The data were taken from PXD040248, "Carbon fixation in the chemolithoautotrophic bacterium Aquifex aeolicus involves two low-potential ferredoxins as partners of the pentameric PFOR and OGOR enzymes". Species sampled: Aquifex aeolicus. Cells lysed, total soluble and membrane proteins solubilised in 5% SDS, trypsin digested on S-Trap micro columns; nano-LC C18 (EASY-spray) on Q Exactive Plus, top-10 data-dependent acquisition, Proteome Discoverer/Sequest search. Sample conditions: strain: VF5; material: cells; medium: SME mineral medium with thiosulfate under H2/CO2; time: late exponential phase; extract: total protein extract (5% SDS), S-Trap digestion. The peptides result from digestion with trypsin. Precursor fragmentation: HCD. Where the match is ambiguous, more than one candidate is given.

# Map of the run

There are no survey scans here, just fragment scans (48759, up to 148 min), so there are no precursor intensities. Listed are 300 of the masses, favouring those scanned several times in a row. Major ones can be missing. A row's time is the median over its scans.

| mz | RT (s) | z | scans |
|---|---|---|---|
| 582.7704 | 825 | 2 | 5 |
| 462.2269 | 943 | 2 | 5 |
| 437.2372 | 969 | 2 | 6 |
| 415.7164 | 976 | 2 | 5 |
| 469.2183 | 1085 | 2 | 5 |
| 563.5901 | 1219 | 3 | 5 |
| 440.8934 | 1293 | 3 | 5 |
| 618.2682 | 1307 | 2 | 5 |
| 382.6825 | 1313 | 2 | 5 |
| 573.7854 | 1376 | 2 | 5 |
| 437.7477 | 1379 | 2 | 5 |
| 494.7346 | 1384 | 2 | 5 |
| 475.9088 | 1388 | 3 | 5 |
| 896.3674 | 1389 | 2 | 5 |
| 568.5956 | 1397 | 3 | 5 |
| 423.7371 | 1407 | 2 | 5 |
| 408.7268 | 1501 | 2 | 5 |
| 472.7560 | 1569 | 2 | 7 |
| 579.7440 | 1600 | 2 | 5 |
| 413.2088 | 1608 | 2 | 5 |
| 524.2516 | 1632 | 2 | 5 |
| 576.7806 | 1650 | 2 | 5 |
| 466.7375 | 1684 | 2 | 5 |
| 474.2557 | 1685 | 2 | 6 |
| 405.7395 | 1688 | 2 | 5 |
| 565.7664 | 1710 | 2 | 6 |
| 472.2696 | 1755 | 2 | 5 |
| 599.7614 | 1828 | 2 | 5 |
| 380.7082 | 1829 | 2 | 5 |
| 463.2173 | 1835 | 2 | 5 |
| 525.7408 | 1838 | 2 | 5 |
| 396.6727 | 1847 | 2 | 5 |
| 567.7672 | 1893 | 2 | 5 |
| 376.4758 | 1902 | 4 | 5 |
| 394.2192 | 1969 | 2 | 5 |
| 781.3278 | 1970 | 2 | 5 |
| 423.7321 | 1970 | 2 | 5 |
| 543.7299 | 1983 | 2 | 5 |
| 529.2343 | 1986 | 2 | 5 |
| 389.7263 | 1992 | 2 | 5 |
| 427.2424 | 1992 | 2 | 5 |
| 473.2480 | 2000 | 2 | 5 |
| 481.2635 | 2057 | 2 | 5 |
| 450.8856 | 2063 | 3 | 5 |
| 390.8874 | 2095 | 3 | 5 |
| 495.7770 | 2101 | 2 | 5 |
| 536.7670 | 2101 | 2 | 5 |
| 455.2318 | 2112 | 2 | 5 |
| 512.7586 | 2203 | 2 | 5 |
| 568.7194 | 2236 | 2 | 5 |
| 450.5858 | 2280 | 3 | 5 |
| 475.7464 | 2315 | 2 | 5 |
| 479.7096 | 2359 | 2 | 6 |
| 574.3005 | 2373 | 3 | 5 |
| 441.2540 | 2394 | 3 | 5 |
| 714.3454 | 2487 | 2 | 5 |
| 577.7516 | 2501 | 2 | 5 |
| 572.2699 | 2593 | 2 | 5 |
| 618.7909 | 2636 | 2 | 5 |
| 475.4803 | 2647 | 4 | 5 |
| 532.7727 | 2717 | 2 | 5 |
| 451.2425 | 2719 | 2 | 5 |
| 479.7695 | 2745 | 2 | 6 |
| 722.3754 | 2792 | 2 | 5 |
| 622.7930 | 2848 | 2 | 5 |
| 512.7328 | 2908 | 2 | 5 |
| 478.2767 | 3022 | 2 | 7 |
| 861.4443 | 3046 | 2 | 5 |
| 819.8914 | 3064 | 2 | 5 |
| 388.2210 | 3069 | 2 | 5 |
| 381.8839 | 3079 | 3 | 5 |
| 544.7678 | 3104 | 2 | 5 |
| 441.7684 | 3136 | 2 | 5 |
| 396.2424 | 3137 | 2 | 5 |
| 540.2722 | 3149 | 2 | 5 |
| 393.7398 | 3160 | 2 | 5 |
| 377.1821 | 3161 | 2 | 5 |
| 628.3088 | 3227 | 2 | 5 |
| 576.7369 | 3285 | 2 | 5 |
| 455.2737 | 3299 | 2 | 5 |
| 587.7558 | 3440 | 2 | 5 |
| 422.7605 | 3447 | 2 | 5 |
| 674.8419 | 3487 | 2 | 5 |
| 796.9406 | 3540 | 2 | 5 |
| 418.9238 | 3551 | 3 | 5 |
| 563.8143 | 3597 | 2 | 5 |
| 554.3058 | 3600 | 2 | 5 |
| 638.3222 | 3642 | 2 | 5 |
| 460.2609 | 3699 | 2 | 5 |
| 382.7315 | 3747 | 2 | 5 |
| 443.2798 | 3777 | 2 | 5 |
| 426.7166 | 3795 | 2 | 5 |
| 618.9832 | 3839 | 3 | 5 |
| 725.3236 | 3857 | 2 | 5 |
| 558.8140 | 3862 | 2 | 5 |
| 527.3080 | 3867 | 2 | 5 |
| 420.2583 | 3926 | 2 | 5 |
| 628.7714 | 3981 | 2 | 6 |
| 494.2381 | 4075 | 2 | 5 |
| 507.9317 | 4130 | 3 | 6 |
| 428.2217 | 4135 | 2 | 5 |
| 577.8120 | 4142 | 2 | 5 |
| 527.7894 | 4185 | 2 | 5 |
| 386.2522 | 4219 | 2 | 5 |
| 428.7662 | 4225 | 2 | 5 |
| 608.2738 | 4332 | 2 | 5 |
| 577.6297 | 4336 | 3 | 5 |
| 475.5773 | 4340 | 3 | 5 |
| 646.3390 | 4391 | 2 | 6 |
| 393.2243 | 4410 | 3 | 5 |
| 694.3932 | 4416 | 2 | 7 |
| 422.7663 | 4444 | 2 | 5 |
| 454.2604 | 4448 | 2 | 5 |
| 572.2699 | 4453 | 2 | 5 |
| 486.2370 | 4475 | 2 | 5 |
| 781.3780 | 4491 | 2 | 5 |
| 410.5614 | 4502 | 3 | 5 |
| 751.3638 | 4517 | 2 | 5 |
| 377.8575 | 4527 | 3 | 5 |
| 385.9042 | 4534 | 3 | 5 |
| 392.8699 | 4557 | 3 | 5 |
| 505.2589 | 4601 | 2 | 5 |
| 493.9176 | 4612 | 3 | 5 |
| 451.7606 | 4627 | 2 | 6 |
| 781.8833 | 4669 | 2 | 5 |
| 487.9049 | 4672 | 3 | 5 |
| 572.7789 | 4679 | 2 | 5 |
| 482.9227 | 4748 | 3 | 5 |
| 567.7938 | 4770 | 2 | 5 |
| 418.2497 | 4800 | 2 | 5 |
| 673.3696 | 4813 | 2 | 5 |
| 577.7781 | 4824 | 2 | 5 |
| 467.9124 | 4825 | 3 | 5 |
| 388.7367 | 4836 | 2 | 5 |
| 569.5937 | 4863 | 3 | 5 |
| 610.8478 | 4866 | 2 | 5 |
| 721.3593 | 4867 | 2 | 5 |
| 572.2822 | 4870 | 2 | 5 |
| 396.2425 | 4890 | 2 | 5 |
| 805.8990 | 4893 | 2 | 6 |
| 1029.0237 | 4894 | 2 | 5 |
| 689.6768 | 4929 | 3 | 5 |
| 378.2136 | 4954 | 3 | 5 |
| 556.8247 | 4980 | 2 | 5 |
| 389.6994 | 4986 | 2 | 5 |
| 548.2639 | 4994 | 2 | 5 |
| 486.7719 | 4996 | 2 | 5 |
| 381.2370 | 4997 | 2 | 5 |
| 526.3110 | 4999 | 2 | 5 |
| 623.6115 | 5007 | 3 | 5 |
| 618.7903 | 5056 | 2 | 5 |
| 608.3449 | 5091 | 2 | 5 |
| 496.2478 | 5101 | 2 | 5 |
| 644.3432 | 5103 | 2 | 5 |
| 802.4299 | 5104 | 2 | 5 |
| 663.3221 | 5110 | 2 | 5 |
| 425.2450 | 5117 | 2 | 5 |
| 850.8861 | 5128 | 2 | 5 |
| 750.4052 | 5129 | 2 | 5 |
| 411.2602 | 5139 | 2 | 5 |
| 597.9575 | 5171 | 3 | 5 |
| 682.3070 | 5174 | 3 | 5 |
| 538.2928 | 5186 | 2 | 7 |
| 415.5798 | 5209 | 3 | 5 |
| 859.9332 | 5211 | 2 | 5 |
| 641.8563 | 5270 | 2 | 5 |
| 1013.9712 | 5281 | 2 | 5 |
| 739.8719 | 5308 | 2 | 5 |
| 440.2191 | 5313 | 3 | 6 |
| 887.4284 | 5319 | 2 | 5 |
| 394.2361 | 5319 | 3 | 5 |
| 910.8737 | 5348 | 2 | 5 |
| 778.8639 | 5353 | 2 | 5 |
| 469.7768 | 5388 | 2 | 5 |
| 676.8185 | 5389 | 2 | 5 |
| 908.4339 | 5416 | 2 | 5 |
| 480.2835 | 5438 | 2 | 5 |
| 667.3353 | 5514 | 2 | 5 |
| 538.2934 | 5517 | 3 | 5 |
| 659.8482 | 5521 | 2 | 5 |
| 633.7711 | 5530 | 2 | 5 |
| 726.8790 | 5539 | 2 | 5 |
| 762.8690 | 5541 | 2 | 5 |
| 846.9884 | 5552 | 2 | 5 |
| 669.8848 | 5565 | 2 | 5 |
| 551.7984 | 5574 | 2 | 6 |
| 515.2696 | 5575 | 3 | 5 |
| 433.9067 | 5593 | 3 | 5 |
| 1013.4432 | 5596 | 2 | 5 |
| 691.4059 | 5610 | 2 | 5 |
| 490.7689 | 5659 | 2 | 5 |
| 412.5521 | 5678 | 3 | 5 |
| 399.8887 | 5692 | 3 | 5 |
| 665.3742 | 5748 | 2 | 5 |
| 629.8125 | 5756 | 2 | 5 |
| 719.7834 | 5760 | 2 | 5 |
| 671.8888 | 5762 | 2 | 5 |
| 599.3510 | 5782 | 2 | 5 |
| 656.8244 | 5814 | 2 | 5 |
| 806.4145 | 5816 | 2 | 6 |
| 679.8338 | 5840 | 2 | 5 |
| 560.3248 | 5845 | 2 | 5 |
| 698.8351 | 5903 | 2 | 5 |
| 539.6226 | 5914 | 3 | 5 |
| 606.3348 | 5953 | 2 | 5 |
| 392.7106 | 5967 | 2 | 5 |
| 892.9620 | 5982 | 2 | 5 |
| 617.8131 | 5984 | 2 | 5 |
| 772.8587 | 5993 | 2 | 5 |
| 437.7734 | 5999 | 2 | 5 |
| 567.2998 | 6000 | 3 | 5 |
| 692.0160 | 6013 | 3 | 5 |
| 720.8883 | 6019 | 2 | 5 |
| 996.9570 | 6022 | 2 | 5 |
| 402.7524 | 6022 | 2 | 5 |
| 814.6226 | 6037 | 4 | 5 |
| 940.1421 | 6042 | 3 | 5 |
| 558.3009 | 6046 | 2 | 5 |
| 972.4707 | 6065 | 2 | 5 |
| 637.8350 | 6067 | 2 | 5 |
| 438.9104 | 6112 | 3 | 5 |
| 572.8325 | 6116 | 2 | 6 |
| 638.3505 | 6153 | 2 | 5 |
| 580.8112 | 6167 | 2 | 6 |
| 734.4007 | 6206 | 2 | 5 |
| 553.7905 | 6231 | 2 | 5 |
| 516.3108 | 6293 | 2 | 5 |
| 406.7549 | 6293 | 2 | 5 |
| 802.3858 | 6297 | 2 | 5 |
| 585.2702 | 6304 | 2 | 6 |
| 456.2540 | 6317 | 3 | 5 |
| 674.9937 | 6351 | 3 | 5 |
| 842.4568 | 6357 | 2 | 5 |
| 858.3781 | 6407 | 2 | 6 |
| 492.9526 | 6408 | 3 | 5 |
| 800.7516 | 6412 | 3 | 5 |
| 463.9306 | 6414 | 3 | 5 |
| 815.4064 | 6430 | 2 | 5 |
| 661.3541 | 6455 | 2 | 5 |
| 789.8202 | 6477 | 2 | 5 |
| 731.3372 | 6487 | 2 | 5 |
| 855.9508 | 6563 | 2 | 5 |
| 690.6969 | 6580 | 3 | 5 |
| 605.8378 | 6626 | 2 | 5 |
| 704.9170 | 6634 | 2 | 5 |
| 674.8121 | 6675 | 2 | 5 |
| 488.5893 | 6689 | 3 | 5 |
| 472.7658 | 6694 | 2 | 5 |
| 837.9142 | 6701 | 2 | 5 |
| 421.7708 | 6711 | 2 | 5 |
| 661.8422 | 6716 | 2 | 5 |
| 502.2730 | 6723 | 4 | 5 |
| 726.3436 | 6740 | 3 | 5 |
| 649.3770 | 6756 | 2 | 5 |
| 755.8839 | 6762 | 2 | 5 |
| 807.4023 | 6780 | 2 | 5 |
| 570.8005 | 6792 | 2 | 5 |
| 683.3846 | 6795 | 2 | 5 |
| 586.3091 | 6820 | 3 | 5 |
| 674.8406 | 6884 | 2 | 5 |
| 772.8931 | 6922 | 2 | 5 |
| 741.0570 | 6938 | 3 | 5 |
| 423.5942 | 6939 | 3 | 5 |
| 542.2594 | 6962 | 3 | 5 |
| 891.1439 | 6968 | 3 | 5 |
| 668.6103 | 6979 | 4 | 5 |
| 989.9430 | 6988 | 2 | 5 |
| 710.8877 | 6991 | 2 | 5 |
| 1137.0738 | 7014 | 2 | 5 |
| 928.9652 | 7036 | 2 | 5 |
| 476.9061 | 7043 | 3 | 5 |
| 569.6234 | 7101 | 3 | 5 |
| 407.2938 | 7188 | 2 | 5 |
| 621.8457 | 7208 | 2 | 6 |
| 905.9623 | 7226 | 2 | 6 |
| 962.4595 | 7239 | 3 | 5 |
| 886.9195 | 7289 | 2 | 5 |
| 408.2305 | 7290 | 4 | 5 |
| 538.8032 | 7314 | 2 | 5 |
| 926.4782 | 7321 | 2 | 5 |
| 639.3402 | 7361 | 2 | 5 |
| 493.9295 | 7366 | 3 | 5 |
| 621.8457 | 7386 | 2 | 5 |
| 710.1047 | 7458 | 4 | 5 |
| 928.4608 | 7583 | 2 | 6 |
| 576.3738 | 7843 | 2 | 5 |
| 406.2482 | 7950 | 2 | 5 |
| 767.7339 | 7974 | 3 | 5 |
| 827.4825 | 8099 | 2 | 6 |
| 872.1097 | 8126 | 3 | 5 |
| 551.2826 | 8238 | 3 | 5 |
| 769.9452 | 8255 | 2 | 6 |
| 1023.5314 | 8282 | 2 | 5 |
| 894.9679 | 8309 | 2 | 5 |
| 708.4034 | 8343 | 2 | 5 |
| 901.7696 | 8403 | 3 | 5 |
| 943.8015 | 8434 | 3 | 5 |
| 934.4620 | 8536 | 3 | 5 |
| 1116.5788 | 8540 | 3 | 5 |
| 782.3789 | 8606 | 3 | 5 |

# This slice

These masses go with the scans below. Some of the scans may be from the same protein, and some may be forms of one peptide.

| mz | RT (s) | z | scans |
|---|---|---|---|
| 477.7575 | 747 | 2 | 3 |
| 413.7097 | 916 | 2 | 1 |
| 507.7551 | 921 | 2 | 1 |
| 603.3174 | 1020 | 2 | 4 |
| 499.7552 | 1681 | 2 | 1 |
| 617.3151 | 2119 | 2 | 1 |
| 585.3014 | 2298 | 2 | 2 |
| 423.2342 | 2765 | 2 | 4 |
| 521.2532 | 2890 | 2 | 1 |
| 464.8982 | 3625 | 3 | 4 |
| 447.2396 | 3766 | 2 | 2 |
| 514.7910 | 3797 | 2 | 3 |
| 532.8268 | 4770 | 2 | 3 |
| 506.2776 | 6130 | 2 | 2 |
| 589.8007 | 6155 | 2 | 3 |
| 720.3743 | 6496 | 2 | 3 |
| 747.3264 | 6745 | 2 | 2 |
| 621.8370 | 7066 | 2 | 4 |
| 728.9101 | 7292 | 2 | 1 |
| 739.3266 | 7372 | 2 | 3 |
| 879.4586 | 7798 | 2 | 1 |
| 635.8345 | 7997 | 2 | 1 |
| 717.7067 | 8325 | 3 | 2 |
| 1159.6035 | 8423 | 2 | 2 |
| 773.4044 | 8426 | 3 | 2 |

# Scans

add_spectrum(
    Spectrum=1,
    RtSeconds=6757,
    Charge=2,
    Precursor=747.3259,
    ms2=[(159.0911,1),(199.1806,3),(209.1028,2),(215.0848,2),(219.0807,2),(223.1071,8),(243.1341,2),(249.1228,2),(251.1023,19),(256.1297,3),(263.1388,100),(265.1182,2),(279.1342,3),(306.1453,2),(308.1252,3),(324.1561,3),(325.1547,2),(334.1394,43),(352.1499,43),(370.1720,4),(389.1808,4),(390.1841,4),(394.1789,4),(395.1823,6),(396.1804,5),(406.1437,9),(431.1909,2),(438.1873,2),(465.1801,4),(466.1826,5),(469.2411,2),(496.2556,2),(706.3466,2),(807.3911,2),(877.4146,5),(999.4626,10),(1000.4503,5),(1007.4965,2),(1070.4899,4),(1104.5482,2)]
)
Peptide call: EFM(+15.99)APNYEWYK - 0.90
Source protein: DUF505 domain-containing protein (aq_752, O66955)
Peak identities: y7 999.4626, b3-H2O 406.1437, y8 1070.4899, y3 496.2556, a2 249.1228, b4-CH4SO 431.1909, imm(W) 159.0911

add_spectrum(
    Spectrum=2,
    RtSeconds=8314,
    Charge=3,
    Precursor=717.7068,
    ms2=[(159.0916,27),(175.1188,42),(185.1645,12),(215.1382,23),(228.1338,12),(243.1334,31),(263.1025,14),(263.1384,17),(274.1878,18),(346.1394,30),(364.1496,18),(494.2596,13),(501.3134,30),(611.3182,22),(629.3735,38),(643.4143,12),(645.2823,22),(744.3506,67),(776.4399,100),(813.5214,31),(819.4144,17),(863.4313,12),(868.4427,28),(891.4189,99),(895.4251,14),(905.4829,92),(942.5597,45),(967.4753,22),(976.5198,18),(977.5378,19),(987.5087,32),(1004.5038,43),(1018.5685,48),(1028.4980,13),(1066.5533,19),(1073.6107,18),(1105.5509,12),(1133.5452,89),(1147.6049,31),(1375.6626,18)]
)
Peptide call: TREEEVFLELEFQNLVR - 0.99
Source protein: DUF505 domain-containing protein (aq_752, O66955)
Peak identities: y6 776.4399, b7 891.4189, y7 905.4829, b9 1133.5452, b6 744.3506, y8 1018.5685, b8 1004.5038, y1 175.1188, y5 629.3735, int. LE 243.1334, y9 1147.6049, y4 501.3134, int. LE-CO 215.1382, b5 645.2823, b11 1375.6626, y2 274.1878, int. NL 228.1338, a9 1105.5509

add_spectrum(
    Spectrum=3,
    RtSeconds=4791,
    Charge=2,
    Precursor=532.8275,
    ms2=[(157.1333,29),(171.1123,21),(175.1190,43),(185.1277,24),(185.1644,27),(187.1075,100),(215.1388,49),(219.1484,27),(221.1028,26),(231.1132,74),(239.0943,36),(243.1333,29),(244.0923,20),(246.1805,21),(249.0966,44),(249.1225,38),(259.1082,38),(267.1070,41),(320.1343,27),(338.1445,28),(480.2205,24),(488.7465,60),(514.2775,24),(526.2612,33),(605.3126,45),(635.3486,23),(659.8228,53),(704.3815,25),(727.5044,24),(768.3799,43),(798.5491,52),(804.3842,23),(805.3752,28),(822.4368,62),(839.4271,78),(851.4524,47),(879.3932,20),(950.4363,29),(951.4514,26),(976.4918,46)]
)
Peptide call: EHALALLAVK - 0.90
Source protein: DUF505 domain-containing protein (aq_752, O66955)
Peak identities: y8 798.5491, b2-H2O 249.0966, b2 267.1070, b3 338.1445, b3-H2O 320.1343, y7 727.5044, b6 635.3486, y2 246.1805

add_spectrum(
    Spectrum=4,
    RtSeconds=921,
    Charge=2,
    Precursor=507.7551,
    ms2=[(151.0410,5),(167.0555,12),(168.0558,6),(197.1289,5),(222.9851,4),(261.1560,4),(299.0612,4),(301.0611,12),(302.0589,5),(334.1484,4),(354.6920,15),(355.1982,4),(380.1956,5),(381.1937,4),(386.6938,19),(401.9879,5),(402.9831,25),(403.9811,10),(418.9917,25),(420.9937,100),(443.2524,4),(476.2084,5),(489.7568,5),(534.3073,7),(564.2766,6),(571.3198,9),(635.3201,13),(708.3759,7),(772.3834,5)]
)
Peptide call: IEHALM(+15.99)ER - 0.90
Source protein: DUF505 domain-containing protein (aq_752, O66955)
Peak identities: y6^2 386.6938, y6-CH4SO^2 354.6920, y5 635.3201, y5-CH4SO 571.3198, y4 564.2766, b3 380.1956, y6 772.3834

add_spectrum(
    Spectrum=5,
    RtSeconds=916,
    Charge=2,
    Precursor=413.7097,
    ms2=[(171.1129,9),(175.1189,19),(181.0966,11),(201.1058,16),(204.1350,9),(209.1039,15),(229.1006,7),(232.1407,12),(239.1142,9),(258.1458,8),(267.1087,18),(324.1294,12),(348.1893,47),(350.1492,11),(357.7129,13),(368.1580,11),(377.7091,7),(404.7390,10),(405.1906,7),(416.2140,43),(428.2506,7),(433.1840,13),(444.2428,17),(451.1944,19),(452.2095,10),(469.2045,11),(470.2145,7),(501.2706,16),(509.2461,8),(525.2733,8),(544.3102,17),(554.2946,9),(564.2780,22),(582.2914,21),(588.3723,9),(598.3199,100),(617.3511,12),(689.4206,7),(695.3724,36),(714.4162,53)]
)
Peptide call: MPPGPAEK - 0.99
Source protein: DUF505 domain-containing protein (aq_752, O66955)
Peak identities: y6 598.3199, y7^2 348.1893, y7 695.3724, y4 444.2428, a2 201.1058, y5 501.2706, y2-H2O 258.1458, b2 229.1006

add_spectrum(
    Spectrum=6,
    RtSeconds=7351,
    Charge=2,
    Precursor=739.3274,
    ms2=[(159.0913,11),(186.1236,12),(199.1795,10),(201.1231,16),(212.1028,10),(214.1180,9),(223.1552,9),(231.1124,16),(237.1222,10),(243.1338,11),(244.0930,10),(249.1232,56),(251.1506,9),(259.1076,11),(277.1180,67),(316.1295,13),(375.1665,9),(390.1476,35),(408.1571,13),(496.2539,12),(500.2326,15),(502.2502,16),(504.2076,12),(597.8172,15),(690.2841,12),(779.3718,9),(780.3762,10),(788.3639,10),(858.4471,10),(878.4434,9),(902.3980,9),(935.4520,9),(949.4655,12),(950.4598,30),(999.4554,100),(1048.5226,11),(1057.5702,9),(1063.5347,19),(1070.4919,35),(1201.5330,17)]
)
Relative to scan 1, this peptide measures about 16.00 Da lighter. The peaks in common include that scan's y3, y7 and y8.
Peptide call: EFMAPNYEWYK - 0.99
Source protein: DUF505 domain-containing protein (aq_752, O66955)
Peak identities: y7 999.4554, b2 277.1180, a2 249.1232, b3-H2O 390.1476, y8 1070.4919, y9 1201.5330, y7^2 500.2326, b3 408.1571, int. EW 316.1295, int. PNYE 504.2076, b6 690.2841, y3 496.2539, imm(W) 159.0913, b2-H2O 259.1076, y5 788.3639, int. PN 212.1028, y6 902.3980, int. PNY 375.1665

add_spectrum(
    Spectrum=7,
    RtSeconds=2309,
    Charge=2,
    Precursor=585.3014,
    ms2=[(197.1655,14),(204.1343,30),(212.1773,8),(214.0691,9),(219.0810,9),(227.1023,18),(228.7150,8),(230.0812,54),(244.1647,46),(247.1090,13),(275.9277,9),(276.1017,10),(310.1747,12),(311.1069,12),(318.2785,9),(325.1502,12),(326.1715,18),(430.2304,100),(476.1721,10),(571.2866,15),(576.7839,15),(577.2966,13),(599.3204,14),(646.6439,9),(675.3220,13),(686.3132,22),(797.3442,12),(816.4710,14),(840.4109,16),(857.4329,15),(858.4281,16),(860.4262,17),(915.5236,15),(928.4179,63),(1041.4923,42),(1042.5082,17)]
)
Peptide call: KINQDFNYK - 0.99
Source protein: DUF505 domain-containing protein (aq_752, O66955)
Peak identities: y7 928.4179, y8 1041.4923, y5 686.3132, b7 860.4262, y4 571.2866, precursor-NH3^2 576.7839, b5 599.3204, y6-NH3 797.3442, y2 310.1747

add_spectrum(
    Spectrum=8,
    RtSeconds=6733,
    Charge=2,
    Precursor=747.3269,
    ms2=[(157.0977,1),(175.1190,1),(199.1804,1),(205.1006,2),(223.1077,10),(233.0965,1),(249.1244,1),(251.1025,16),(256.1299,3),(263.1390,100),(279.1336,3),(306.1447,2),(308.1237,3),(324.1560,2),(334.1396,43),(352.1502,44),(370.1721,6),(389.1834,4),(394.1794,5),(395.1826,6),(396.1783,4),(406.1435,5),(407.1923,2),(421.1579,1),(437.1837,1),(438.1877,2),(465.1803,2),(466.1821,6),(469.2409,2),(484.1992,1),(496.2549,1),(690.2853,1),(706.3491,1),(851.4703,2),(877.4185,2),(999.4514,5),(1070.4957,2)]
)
The same precursor as scan 1 and at about the same time. Recurring here: scan 1's y3, y7 and y8.
Peptide call: EFM(+15.99)APNYEWYK - 0.90
Source protein: DUF505 domain-containing protein (aq_752, O66955)
Peak identities: b3-H2O 406.1435, y7 999.4514, y8 1070.4957, y3 496.2549, a2 249.1244

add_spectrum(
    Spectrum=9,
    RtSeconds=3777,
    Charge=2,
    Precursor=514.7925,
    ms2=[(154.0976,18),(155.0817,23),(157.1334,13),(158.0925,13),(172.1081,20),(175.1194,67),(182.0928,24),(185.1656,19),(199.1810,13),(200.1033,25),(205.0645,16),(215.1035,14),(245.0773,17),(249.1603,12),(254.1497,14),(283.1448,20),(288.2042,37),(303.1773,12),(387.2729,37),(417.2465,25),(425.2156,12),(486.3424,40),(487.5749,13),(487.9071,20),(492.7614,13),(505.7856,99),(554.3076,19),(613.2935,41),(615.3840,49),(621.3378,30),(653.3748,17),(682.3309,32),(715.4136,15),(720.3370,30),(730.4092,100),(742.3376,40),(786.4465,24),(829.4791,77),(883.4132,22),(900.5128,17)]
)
Peptide call: QAVDEVLVR - 0.99
Source protein: DUF505 domain-containing protein (aq_752, O66955)
Peak identities: y6 730.4092, precursor-H2O^2 505.7856, y7 829.4791, y1 175.1194, y5 615.3840, y4 486.3424, y3 387.2729, b2 200.1033, b2-H2O 182.0928, a2 172.1081, y8 900.5128, int. DE 245.0773, int. VD 215.1035, y1-NH3 158.0925

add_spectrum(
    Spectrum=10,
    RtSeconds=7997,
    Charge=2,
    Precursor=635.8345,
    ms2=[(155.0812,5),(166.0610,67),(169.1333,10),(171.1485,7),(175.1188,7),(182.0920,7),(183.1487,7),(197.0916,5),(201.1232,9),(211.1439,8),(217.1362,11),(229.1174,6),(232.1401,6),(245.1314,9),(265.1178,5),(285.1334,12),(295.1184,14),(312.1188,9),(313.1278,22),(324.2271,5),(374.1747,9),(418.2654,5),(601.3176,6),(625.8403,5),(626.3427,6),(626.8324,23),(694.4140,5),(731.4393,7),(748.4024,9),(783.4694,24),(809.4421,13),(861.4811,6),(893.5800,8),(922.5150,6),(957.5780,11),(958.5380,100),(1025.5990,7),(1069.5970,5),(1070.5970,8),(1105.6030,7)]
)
Peptide call: (+27.99)-HFPLLLESMR - 0.85
Source protein: DUF505 domain-containing protein (aq_752, O66955)
Peak identities: y8 958.5380, b1 166.0610, precursor-H2O^2 626.8324, b2 313.1278, b2-H2O 295.1184, a2 285.1334, y6 748.4024, int. PL 211.1439, int. PL-CO 183.1487, y9 1105.6030, y1 175.1188, y7 861.4811, int. PLL 324.2271

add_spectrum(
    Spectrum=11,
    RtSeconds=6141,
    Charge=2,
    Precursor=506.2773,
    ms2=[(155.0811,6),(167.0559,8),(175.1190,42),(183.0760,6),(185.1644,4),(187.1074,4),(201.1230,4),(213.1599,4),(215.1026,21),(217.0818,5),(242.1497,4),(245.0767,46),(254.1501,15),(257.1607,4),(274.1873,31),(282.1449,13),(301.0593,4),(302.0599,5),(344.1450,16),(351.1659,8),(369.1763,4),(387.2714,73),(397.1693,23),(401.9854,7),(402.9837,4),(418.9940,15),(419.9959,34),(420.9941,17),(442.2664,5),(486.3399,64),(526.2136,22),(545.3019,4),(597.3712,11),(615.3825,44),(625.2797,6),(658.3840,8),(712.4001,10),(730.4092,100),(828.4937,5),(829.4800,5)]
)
Relative to scan 9, the neutral mass is about 17.03 Da lighter. Recurring here: scan 9's y1, y3, y4, y5, y6 and y7. Shifted by that mass: that scan's b2 to 183.0760.
Peptide call: (-17.03)-QAVDEVLVR - 0.99
Source protein: DUF505 domain-containing protein (aq_752, O66955)
Peak identities: y6 730.4092, y3 387.2714, y4 486.3399, int. DE 245.0767, y5 615.3825, y1 175.1190, y2 274.1873, b4 397.1693, b5 526.2136, int. VD 215.1026, int. VDE 344.1450, a3 254.1501, b3 282.1449, y5-H2O 597.3712, y6-H2O 712.4001, b6 625.2797, a2 155.0811, b2 183.0760, y7 829.4800, int. DE-CO 217.0818, int. VD-CO 187.1074, y2-NH3 257.1607, int. VL-CO 185.1644, a4 369.1763, int. VL 213.1599

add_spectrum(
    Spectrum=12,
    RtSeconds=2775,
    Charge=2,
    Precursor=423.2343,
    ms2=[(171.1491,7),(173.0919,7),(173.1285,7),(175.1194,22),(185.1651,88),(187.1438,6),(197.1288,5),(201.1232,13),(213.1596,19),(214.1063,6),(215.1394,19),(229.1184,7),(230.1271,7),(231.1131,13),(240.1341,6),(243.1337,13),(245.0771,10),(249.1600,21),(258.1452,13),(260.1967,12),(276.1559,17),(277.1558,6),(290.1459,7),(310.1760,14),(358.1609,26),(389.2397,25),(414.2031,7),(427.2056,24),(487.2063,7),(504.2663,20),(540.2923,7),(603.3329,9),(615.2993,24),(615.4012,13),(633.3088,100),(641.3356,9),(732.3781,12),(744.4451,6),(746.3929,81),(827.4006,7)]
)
Peptide call: VLEDLEK - 0.60; or VIEDIEK - 0.30
The I/L forms fit the peaks equally well.
Source protein: DUF505 domain-containing protein (aq_752, O66955)
Peak identities, taking the likeliest candidate: y5 633.3088, a2 185.1651, y6 746.3929, int. LED 358.1609, y3 389.2397, y5-H2O 615.2993, y4 504.2663, b2 213.1596, int. LE-CO 215.1394, y2 276.1559, int. LE 243.1337, int. DL-CO 201.1232, y2-H2O 258.1452, int. ED 245.0771, int. EDLE 487.2063, int. DL 229.1184

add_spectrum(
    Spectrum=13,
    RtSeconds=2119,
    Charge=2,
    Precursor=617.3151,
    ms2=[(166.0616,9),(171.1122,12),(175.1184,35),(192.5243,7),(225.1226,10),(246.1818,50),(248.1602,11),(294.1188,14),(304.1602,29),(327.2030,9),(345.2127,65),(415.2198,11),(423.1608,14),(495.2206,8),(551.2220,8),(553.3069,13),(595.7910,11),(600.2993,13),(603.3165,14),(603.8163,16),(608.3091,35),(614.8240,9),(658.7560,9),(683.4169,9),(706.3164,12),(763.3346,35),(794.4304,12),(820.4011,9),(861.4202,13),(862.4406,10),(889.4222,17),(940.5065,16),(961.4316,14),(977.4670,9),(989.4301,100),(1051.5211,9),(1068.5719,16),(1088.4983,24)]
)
Peptide call: (+27.99)-HQEQAGPLPTK - 0.90
Source protein: DUF505 domain-containing protein (aq_752, O66955)
Peak identities: y3 345.2127, precursor-H2O^2 608.3091, b8 889.4222, y9 940.5065, y10 1068.5719, b2 294.1188, b3 423.1608, a8 861.4202, y8-NH3 794.4304, y2 248.1602, y7 683.4169, y10-NH3 1051.5211, y3-H2O 327.2030, b1 166.0616, b4 551.2220

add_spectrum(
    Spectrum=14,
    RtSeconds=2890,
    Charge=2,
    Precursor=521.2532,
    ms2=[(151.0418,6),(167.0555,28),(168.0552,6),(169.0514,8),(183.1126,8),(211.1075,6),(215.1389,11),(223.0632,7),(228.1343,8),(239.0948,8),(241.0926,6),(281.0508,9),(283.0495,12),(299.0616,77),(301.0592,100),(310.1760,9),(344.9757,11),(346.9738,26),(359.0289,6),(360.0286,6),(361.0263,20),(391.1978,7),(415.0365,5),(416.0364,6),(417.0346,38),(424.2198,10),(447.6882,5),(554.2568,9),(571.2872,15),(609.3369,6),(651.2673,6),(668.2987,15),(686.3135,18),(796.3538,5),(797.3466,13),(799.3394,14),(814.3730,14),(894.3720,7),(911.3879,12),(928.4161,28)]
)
Relative to scan 7, this peptide measures about 128.10 Da lighter. Shared peaks include scan 7's y2, y4, y5 and y7.
Peptide call: INQDFNYK - 0.99
Source protein: DUF505 domain-containing protein (aq_752, O66955)
Peak identities: y7 928.4161, y5 686.3135, y5-H2O 668.2987, y4 571.2872, y6 814.3730, y6-NH3 797.3466, y7-NH3 911.3879, y3 424.2198, y2 310.1760, y4-NH3 554.2568, b2 228.1343, b2-NH3 211.1075

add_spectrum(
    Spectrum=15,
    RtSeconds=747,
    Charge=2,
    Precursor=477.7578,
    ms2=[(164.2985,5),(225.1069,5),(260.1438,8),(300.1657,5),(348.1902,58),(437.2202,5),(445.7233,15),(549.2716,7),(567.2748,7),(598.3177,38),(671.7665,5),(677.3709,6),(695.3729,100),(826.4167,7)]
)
Compared with scan 5, the neutral mass is about 128.10 Da heavier. Shared peaks include that scan's y6, y7 and y7^2.
Peptide call: KMPPGPAEK - 0.90
Source protein: DUF505 domain-containing protein (aq_752, O66955)
Peak identities: y7 695.3729, y7^2 348.1902, y6 598.3177, b2 260.1438, int. PPGPAE 549.2716, y8 826.4167, y7-H2O 677.3709, b4-NH3 437.2202

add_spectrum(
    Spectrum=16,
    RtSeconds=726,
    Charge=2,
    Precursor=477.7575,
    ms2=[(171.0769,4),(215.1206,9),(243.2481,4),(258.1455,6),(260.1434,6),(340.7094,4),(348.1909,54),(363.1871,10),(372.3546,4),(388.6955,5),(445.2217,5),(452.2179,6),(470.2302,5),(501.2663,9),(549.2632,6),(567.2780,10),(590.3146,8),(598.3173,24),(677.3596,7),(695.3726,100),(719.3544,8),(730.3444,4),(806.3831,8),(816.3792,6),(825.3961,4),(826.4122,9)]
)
Same precursor as scan 15 and at about the same time. The peaks in common include scan 15's b2, y6, y7, y7^2 and y8.
Peptide call: KMPPGPAEK - 0.99
Source protein: DUF505 domain-containing protein (aq_752, O66955)
Peak identities: y7 695.3726, y7^2 348.1909, y6 598.3173, y5 501.2663, y8 826.4122, b6-H2O 590.3146, y7-H2O 677.3596, int. PPGPAE 549.2632, b2 260.1434, y2-H2O 258.1455

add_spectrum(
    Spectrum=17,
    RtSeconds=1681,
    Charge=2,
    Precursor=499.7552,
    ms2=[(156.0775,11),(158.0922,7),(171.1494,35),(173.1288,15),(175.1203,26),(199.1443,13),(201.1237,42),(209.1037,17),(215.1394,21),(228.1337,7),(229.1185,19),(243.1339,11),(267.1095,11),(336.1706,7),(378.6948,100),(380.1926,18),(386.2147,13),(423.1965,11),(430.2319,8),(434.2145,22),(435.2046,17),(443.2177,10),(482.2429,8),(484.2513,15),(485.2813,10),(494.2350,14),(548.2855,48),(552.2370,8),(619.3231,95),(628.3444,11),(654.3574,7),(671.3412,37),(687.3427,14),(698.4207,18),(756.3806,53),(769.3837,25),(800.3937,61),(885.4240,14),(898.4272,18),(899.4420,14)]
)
Compared with scan 4, the neutral mass is about 16.00 Da lighter. Shared peaks include that scan's b3. Shifted by that mass, divided by the ion's charge: that scan's y4 to 548.2855, y5 to 619.3231, y6 to 756.3806, y6^2 to 378.6948.
Peptide call: IEHALMER - 0.90
Source protein: DUF505 domain-containing protein (aq_752, O66955)
Peak identities: y6^2 378.6948, y5 619.3231, y6 756.3806, y4 548.2855, y1 175.1203, y7-H2O^2 434.2145, a2 215.1394, b3 380.1926, y3 435.2046, int. HA 209.1037, y7 885.4240, int. EH 267.1095, b2 243.1339, y7^2 443.2177, y1-NH3 158.0922

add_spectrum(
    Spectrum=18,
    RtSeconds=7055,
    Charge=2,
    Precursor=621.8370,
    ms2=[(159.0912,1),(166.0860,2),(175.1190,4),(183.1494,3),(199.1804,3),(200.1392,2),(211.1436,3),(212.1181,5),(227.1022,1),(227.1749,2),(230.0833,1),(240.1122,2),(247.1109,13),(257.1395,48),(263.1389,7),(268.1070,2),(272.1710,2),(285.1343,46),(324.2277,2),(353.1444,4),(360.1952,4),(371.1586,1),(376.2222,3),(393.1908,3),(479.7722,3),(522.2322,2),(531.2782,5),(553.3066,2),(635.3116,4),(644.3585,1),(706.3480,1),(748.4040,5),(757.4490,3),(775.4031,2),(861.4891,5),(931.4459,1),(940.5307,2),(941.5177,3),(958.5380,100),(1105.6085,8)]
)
Compared with scan 10, the neutral mass is about 28.00 Da lighter. The peaks in common include scan 10's y1, y6, y7, y8 and y9. Moved by the same mass: that scan's b2 to 285.1343.
Peptide call: HFPLLLESMR - 0.99
Source protein: DUF505 domain-containing protein (aq_752, O66955)
Peak identities: y8 958.5380, a2 257.1395, b2 285.1343, y9 1105.6085, y6 748.4040, y7 861.4891, y1 175.1190, y5 635.3116, int. PL 211.1436, y8^2 479.7722, y3 393.1908, y8-NH3 941.5177, int. LL-CO 199.1804, int. PL-CO 183.1494, int. PLL 324.2277, y9^2 553.3066, y4 522.2322, y8-H2O 940.5307, int. LL 227.1749

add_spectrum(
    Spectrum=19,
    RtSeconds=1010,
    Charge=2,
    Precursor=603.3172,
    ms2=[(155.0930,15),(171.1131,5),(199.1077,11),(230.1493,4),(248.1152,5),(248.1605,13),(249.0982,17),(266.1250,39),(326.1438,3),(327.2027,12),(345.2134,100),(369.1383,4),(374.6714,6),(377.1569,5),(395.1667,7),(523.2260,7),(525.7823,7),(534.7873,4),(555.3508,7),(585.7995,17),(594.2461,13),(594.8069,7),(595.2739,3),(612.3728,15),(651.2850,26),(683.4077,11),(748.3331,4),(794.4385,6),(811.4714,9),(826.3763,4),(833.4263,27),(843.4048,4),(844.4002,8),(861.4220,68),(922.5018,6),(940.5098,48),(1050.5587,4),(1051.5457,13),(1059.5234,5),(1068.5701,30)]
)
Relative to scan 13, the neutral mass is about 28.00 Da lighter. Recurring here: scan 13's y2, y3, y7, y9 and y10. Shifted by that mass: scan 13's b2 to 266.1250, b3 to 395.1667, b4 to 523.2260, b8 to 861.4220.
Peptide call: HQEQAGPLPTK - 0.99
Source protein: DUF505 domain-containing protein (aq_752, O66955)
Peak identities: y3 345.2134, b8 861.4220, y9 940.5098, b2 266.1250, y10 1068.5701, a8 833.4263, b6 651.2850, b2-NH3 249.0982, y6 612.3728, y10-NH3 1051.5457, y2 248.1605, y3-H2O 327.2027, int. PT 199.1077, y7 683.4077, y8 811.4714, b8-NH3 844.4002, y5 555.3508, precursor-NH3^2 594.8069, y10-H2O^2 525.7823, b3 395.1667, b4 523.2260, b7^2 374.6714, y8-NH3 794.4385, y9-H2O 922.5018, b10 1059.5234, b3-H2O 377.1569, b2-H2O 248.1152, int. PT-CO 171.1131, b8-H2O 843.4048, y10-H2O 1050.5587, y2-H2O 230.1493, y10^2 534.7873, b7 748.3331, b6^2 326.1438

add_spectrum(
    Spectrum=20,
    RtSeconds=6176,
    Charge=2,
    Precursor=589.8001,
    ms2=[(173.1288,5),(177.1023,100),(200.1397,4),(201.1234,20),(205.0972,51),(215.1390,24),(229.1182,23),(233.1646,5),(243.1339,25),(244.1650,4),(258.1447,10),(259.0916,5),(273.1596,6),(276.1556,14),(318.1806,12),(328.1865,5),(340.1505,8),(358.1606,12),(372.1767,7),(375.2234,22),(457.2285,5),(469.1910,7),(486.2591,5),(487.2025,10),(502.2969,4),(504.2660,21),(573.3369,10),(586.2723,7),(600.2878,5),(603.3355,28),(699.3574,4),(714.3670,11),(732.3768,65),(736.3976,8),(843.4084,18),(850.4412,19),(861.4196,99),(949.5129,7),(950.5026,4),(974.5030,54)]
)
Peptide call: GFLEEVEVEK - 0.99
Source protein: DUF505 domain-containing protein (aq_752, O66955)
Peak identities: a2 177.1023, y7 861.4196, y6 732.3768, y8 974.5030, b2 205.0972, y5 603.3355, int. LE 243.1339, int. LE-CO 215.1390, y3 375.2234, y4 504.2660, y7-H2O 843.4084, y2 276.1556, int. EEV 358.1606, b3 318.1806, y6-H2O 714.3670, int. EEVE 487.2025, y2-H2O 258.1447, int. EEV-H2O 340.1505, int. LEE 372.1767, int. EVEV 457.2285, y4-H2O 486.2591, int. EE 259.0916
Further peaks fit a co-eluting peptide: DLVNYAVEVR, 2+, precursor 589.31. Ions: b2 229.1182, b3 328.1865, y4 502.2969, y5 573.3369, y6 736.3976, y7 850.4412, y8 949.5129

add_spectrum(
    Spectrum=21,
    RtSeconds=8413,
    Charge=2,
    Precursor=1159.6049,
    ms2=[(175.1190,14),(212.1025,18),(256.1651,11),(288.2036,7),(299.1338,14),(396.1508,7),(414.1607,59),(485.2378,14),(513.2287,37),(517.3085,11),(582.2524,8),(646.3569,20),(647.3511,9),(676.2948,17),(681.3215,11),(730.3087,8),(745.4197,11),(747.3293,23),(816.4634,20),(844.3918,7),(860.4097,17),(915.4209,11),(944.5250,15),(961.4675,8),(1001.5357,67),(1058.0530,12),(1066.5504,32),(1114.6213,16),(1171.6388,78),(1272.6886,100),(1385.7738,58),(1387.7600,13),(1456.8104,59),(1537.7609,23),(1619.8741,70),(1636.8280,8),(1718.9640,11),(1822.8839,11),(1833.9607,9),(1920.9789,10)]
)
Peptide call: SVPNSDVYALTGLGQAVEQTLR - 0.99
Source protein: DUF505 domain-containing protein (aq_752, O66955)
Peak identities: y12 1272.6886, y11 1171.6388, y15 1619.8741, y9 1001.5357, int. PNSD 414.1607, y14 1456.8104, y13 1385.7738, int. PNSDV 513.2287, y20^2 1066.5504, y7 816.4634, y5 646.3569, int. PN 212.1025, int. PNSDVY 676.2948, y10 1114.6213, y8 944.5250, b5 485.2378, int. PNS 299.1338, y1 175.1190, b9-H2O 915.4209, y4 517.3085, a3 256.1651, b7-H2O 681.3215, y6 745.4197, y17 1833.9607, b6-H2O 582.2524, b8-H2O 844.3918, y2 288.2036

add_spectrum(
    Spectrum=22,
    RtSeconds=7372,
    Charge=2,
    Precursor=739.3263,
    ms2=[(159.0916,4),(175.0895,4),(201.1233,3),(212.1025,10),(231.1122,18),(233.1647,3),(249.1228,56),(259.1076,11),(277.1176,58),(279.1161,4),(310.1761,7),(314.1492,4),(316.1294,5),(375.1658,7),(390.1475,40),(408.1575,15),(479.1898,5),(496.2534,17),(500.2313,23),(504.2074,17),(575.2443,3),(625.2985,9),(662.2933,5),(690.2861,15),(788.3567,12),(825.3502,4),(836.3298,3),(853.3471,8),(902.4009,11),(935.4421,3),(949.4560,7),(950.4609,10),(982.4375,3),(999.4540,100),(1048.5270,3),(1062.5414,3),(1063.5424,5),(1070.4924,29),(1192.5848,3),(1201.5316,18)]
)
Same precursor as scan 6 and at about the same time. Shared peaks include scan 6's b6, y3, y5, y6, y7, y7^2, y8 and y9.
Peptide call: EFMAPNYEWYK - 0.99
Source protein: DUF505 domain-containing protein (aq_752, O66955)
Peak identities: y7 999.4540, b2 277.1176, a2 249.1228, b3-H2O 390.1475, y8 1070.4924, y7^2 500.2313, y9 1201.5316, y3 496.2534, int. PNYE 504.2074, b3 408.1575, b6 690.2861, y5 788.3567, y6 902.4009, b2-H2O 259.1076, int. PN 212.1025, y4 625.2985, b7 853.3471, int. PNY 375.1658, y2 310.1761, a6 662.2933, b4 479.1898, int. EW 316.1294, imm(W) 159.0916, int. FM 279.1161, b7-NH3 836.3298

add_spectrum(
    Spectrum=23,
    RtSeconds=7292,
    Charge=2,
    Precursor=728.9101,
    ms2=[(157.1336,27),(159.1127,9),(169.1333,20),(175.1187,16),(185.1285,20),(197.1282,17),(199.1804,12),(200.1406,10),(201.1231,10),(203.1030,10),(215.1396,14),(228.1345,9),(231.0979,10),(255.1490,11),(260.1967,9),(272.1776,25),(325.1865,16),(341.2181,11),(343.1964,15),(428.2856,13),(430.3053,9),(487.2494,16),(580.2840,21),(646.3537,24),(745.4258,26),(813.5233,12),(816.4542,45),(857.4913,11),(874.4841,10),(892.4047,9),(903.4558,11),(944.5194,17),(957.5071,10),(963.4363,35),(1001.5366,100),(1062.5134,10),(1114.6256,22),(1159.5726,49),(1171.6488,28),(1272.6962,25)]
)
Compared with scan 21, this peptide measures about 861.39 Da lighter. The peaks in common include that scan's y5, y6, y7, y8, y9, y10, y11 and y12.
Peptide call: ALTGLGQAVEQTLR - 0.99
Source protein: DUF505 domain-containing protein (aq_752, O66955)
Peak identities: y9 1001.5366, y7 816.4542, y11 1171.6488, a2 157.1336, y6 745.4258, y12 1272.6962, y5 646.3537, y10 1114.6256, b2 185.1285, y8 944.5194, int. LT-H2O 197.1282, y1 175.1187, b4-H2O 325.1865, b4 343.1964, int. LT 215.1396, int. GLG 228.1345

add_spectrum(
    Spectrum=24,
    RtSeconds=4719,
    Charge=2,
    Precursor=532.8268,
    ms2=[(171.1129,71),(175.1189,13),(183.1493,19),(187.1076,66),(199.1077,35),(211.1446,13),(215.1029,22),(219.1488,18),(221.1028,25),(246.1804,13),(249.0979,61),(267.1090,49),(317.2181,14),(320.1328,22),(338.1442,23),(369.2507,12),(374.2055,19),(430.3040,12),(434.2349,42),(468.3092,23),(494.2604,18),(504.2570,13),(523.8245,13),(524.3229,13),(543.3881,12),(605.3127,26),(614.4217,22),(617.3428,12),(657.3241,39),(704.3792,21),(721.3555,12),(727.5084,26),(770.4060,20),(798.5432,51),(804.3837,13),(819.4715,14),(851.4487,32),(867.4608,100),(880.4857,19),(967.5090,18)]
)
The same precursor as scan 3. Shared peaks include that scan's b2, b3, y2, y7 and y8.
Peptide call: EHALALLAVK - 0.99
Source protein: DUF505 domain-containing protein (aq_752, O66955)
Peak identities: b2-H2O 249.0979, y8 798.5432, b2 267.1090, y7 727.5084, b3 338.1442, y9^2 468.3092, y6 614.4217, b3-H2O 320.1328, y3 317.2181, b8 819.4715, b5-H2O 504.2570, precursor-H2O^2+i 524.3229, precursor-H2O^2 523.8245, y2 246.1804, int. ALAL 369.2507, y5 543.3881, y4 430.3040, b6-H2O 617.3428

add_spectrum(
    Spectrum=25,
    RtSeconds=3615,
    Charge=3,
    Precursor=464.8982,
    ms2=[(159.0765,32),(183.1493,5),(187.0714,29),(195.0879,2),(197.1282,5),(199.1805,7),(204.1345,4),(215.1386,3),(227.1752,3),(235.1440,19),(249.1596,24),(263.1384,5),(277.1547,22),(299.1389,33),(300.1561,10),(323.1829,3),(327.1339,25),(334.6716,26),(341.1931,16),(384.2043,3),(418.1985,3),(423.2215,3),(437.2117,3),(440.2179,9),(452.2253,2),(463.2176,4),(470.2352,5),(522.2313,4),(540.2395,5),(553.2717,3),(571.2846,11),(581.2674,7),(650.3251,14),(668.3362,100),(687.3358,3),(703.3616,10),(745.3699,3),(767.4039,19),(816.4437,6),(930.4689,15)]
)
Peptide call: GELYYVPTEHGK - 0.99
Source protein: DUF505 domain-containing protein (aq_752, O66955)
Peak identities: y6 668.3362, int. YY-CO 299.1389, a2 159.0765, b2 187.0714, y6^2 334.6716, int. YY 327.1339, int. LY-CO 249.1596, int. LY 277.1547, y7 767.4039, int. YV-CO 235.1440, y3 341.1931, y8 930.4689, y6-H2O 650.3251, y5 571.2846, b3 300.1561, int. LYY 440.2179, int. VP 197.1282, int. YV 263.1384, y4 470.2352, b4 463.2176, int. PTEHG 522.2313, y2 204.1345, y3-H2O 323.1829, y5-H2O 553.2717, y7^2 384.2043, int. HG 195.0879, y4-H2O 452.2253

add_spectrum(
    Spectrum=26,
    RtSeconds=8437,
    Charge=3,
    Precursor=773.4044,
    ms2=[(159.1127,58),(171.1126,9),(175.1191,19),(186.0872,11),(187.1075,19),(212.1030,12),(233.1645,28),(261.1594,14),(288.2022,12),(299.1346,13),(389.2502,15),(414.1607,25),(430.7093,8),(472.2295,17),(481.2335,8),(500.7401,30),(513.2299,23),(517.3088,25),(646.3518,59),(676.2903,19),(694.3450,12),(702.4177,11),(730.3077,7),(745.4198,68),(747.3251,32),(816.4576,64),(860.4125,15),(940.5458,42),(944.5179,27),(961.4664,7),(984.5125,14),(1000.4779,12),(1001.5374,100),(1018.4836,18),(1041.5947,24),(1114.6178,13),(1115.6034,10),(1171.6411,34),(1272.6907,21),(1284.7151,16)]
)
Same neutral mass as scan 21, in a different charge state and at about the same time. Shared peaks include that scan's y5, y6, y7, y8, y9, y10, y11 and y12.
Peptide call: SVPNSDVYALTGLGQAVEQTLR - 0.99
Source protein: DUF505 domain-containing protein (aq_752, O66955)
Peak identities: y9 1001.5374, y6 745.4198, y7 816.4576, y5 646.3518, a2 159.1127, y11 1171.6411, y8 944.5179, int. PNSD 414.1607, y4 517.3088, int. PNSDV 513.2299, y12 1272.6907, int. PNSDVY 676.2903, y1 175.1191, b2 187.1075, y3 389.2502, y9-NH3 984.5125, y10 1114.6178, int. PNS 299.1346, y2 288.2022, int. PN 212.1030, int. GQ 186.0872, int. GL 171.1126

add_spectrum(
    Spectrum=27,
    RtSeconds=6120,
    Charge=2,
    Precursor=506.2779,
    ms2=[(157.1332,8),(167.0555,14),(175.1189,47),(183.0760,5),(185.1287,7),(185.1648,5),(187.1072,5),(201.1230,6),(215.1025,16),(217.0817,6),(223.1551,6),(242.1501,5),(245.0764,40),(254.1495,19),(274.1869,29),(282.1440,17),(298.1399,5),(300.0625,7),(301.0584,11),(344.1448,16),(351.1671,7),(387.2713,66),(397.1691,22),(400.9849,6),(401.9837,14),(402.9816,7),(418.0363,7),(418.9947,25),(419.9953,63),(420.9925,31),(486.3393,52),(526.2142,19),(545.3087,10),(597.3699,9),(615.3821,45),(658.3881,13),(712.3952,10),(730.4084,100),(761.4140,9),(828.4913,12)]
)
Same precursor as scan 11 and at about the same time. The peaks in common include that scan's b4, b5, y1, y2, y3, y4, y5 and y6.
Peptide call: (-17.03)-QAVDEVLVR - 0.99
Source protein: DUF505 domain-containing protein (aq_752, O66955)
Peak identities: y6 730.4084, y3 387.2713, y4 486.3393, y1 175.1189, y5 615.3821, int. DE 245.0764, y2 274.1869, b4 397.1691, b5 526.2142, a3 254.1495, b3 282.1440, int. VDE 344.1448, int. VD 215.1025, y6-H2O 712.3952, y5-H2O 597.3699, int. DE-CO 217.0817, b2 183.0760, int. VD-CO 187.1072

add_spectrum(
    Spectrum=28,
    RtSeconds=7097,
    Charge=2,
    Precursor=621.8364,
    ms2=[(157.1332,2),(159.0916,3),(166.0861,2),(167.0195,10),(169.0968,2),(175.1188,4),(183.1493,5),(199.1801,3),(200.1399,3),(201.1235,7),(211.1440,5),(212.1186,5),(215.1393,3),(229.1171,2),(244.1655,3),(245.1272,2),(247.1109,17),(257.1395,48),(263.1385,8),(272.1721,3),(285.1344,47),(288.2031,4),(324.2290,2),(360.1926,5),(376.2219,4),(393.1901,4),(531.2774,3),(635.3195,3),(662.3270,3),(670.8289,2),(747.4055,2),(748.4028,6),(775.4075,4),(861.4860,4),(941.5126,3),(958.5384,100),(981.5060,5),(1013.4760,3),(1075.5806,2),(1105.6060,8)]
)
Same precursor as scan 18. Shared peaks include that scan's b2, y1, y3, y5, y6, y7, y8 and y9.
Peptide call: HFPLLLESMR - 0.99
Source protein: DUF505 domain-containing protein (aq_752, O66955)
Peak identities: y8 958.5384, a2 257.1395, b2 285.1344, y9 1105.6060, y6 748.4028, int. PL-CO 183.1493, int. PL 211.1440, y1 175.1188, y3 393.1901, y7 861.4860, y5 635.3195, y8-NH3 941.5126, int. PLL 324.2290, int. FP 245.1272

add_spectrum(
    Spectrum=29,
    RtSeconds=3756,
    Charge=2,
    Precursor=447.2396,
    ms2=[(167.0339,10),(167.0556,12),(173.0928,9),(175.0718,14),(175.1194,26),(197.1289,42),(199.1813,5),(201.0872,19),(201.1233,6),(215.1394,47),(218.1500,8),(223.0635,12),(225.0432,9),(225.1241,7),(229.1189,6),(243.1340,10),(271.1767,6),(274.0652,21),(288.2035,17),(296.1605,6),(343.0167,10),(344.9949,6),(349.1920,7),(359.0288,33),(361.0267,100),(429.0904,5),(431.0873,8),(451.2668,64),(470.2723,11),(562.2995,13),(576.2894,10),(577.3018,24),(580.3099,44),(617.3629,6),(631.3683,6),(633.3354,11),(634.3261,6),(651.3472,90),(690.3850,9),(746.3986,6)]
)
Peptide call: ELAEYIR - 0.99
Source protein: DUF505 domain-containing protein (aq_752, O66955)
Peak identities: y5 651.3472, y3 451.2668, a2 215.1394, y4 580.3099, y1 175.1194, int. AE 201.0872, y2 288.2035, y4-H2O 562.2995, y5-H2O 633.3354, b2 243.1340, int. AE-CO 173.0928, b2-H2O 225.1241, y5-NH3 634.3261, y2-NH3 271.1767, b3-H2O 296.1605

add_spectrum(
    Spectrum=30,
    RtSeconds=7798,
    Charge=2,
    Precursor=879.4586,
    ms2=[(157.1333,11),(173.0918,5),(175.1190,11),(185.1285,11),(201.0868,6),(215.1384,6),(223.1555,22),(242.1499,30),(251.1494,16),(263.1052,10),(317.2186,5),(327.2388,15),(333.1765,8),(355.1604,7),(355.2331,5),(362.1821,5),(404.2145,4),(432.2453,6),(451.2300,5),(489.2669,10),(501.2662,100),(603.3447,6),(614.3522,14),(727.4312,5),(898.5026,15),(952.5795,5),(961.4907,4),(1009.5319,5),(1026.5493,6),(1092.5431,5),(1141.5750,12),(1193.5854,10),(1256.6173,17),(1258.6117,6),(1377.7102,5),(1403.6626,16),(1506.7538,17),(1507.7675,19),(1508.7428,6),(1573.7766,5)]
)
Peptide call: ALGLFDDQGNLLPAGEK - 0.99
Source protein: DUF505 domain-containing protein (aq_752, O66955)
Peak identities: y5 501.2662, b3 242.1499, y12 1256.6173, y13 1403.6626, a4 327.2388, y9 898.5026, y6 614.3522, y11 1141.5750, b2 185.1285, a2 157.1333, y3 333.1765, int. PAGE 355.1604, y10 1026.5493, b4 355.2331, y10-NH3 1009.5319, y15 1573.7766, y7 727.4312, y4 404.2145

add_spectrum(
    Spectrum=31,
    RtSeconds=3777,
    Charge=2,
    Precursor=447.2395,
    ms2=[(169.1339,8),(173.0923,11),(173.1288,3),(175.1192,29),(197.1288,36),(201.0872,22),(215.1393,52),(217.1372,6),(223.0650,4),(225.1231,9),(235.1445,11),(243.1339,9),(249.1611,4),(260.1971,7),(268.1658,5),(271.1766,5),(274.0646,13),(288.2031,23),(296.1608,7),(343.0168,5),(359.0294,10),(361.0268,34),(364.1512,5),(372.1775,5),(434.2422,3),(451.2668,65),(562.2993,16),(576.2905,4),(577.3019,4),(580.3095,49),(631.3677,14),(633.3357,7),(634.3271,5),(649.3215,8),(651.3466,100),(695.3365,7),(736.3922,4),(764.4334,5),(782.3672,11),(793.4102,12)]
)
The same precursor as scan 29 and at about the same time. The peaks in common include that scan's b2, y1, y2, y3, y4 and y5.
Peptide call: ELAEYIR - 0.99
Source protein: DUF505 domain-containing protein (aq_752, O66955)
Peak identities: y5 651.3466, y3 451.2668, a2 215.1393, y4 580.3095, y1 175.1192, y2 288.2031, int. AE 201.0872, y4-H2O 562.2993, int. AE-CO 173.0923, b2 243.1339, b2-H2O 225.1231, y5-H2O 633.3357, b3-H2O 296.1608, y2-NH3 271.1766, int. AEY 364.1512, y6 764.4334, y3-NH3 434.2422

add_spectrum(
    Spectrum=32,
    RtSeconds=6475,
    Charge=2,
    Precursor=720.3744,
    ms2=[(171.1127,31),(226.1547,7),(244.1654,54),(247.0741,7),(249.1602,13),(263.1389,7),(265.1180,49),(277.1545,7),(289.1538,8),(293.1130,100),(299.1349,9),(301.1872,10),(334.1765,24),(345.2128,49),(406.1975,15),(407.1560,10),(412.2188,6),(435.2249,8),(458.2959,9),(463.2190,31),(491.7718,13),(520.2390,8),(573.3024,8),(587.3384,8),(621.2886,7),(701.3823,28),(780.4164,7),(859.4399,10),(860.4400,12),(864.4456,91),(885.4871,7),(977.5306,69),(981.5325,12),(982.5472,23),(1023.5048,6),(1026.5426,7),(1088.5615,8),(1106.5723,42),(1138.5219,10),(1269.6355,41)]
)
Peptide call: AVYEIYNEITPK - 0.99
Source protein: DUF505 domain-containing protein (aq_752, O66955)
Peak identities: int. YE 293.1130, y7 864.4456, y8 977.5306, y2 244.1654, int. YE-CO 265.1180, y3 345.2128, y9 1106.5723, y10 1269.6355, b4 463.2190, b2 171.1127, y6 701.3823, b3 334.1765, int. YEI 406.1975, int. IY-CO 249.1602, int. YNE 407.1560, y4 458.2959, y5 587.3384, a4 435.2249, int. EIYN 520.2390, y9-H2O 1088.5615, y2-H2O 226.1547, int. VY 263.1389, int. IY 277.1545

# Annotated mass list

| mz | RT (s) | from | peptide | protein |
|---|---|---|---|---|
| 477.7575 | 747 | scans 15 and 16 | KMPPGPAEK | DUF505 domain-containing protein (O66955) |
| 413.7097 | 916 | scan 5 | MPPGPAEK | DUF505 domain-containing protein (O66955) |
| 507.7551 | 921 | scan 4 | IEHALM(+15.99)ER | DUF505 domain-containing protein (O66955) |
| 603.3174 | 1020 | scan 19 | HQEQAGPLPTK | DUF505 domain-containing protein (O66955) |
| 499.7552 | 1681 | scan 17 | IEHALMER | DUF505 domain-containing protein (O66955) |
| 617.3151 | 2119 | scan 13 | (+27.99)-HQEQAGPLPTK | DUF505 domain-containing protein (O66955) |
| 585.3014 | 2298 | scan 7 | KINQDFNYK | DUF505 domain-containing protein (O66955) |
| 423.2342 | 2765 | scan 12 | VLEDLEK (I or L uncertain) | DUF505 domain-containing protein (O66955) |
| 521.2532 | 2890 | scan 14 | INQDFNYK | DUF505 domain-containing protein (O66955) |
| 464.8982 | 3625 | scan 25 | GELYYVPTEHGK | DUF505 domain-containing protein (O66955) |
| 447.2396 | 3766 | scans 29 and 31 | ELAEYIR | DUF505 domain-containing protein (O66955) |
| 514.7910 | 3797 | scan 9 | QAVDEVLVR | DUF505 domain-containing protein (O66955) |
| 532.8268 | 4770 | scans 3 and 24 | EHALALLAVK | DUF505 domain-containing protein (O66955) |
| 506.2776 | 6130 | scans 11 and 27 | (-17.03)-QAVDEVLVR | DUF505 domain-containing protein (O66955) |
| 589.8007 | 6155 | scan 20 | GFLEEVEVEK | DUF505 domain-containing protein (O66955) |
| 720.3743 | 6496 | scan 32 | AVYEIYNEITPK | DUF505 domain-containing protein (O66955) |
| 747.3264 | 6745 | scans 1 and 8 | EFM(+15.99)APNYEWYK | DUF505 domain-containing protein (O66955) |
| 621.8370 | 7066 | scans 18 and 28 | HFPLLLESMR | DUF505 domain-containing protein (O66955) |
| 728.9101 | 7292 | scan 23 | ALTGLGQAVEQTLR | DUF505 domain-containing protein (O66955) |
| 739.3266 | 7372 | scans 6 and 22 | EFMAPNYEWYK | DUF505 domain-containing protein (O66955) |
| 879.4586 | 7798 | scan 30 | ALGLFDDQGNLLPAGEK | DUF505 domain-containing protein (O66955) |
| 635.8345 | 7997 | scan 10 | (+27.99)-HFPLLLESMR | DUF505 domain-containing protein (O66955) |
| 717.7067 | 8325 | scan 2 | TREEEVFLELEFQNLVR | DUF505 domain-containing protein (O66955) |
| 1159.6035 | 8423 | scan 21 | SVPNSDVYALTGLGQAVEQTLR | DUF505 domain-containing protein (O66955) |
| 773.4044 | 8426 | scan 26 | SVPNSDVYALTGLGQAVEQTLR | DUF505 domain-containing protein (O66955) |

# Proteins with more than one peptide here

- Scans 1, 2, 3, 4, 5, 6, 7, 8, 9, 10, 11, 12, 13, 14, 15, 16, 17, 18, 19, 20, 21, 22, 23, 24, 25, 26, 27, 28, 29, 30, 31 and 32: 19 peptides of DUF505 domain-containing protein (aq_752, O66955). These scans cover residues 6-15, 31-47, 111-128, 141-152, 158-173, 181-190, 195-216, 255-271, 310-320, 345-353, 411-422, 424-430 and 450-469 of its 656 residues.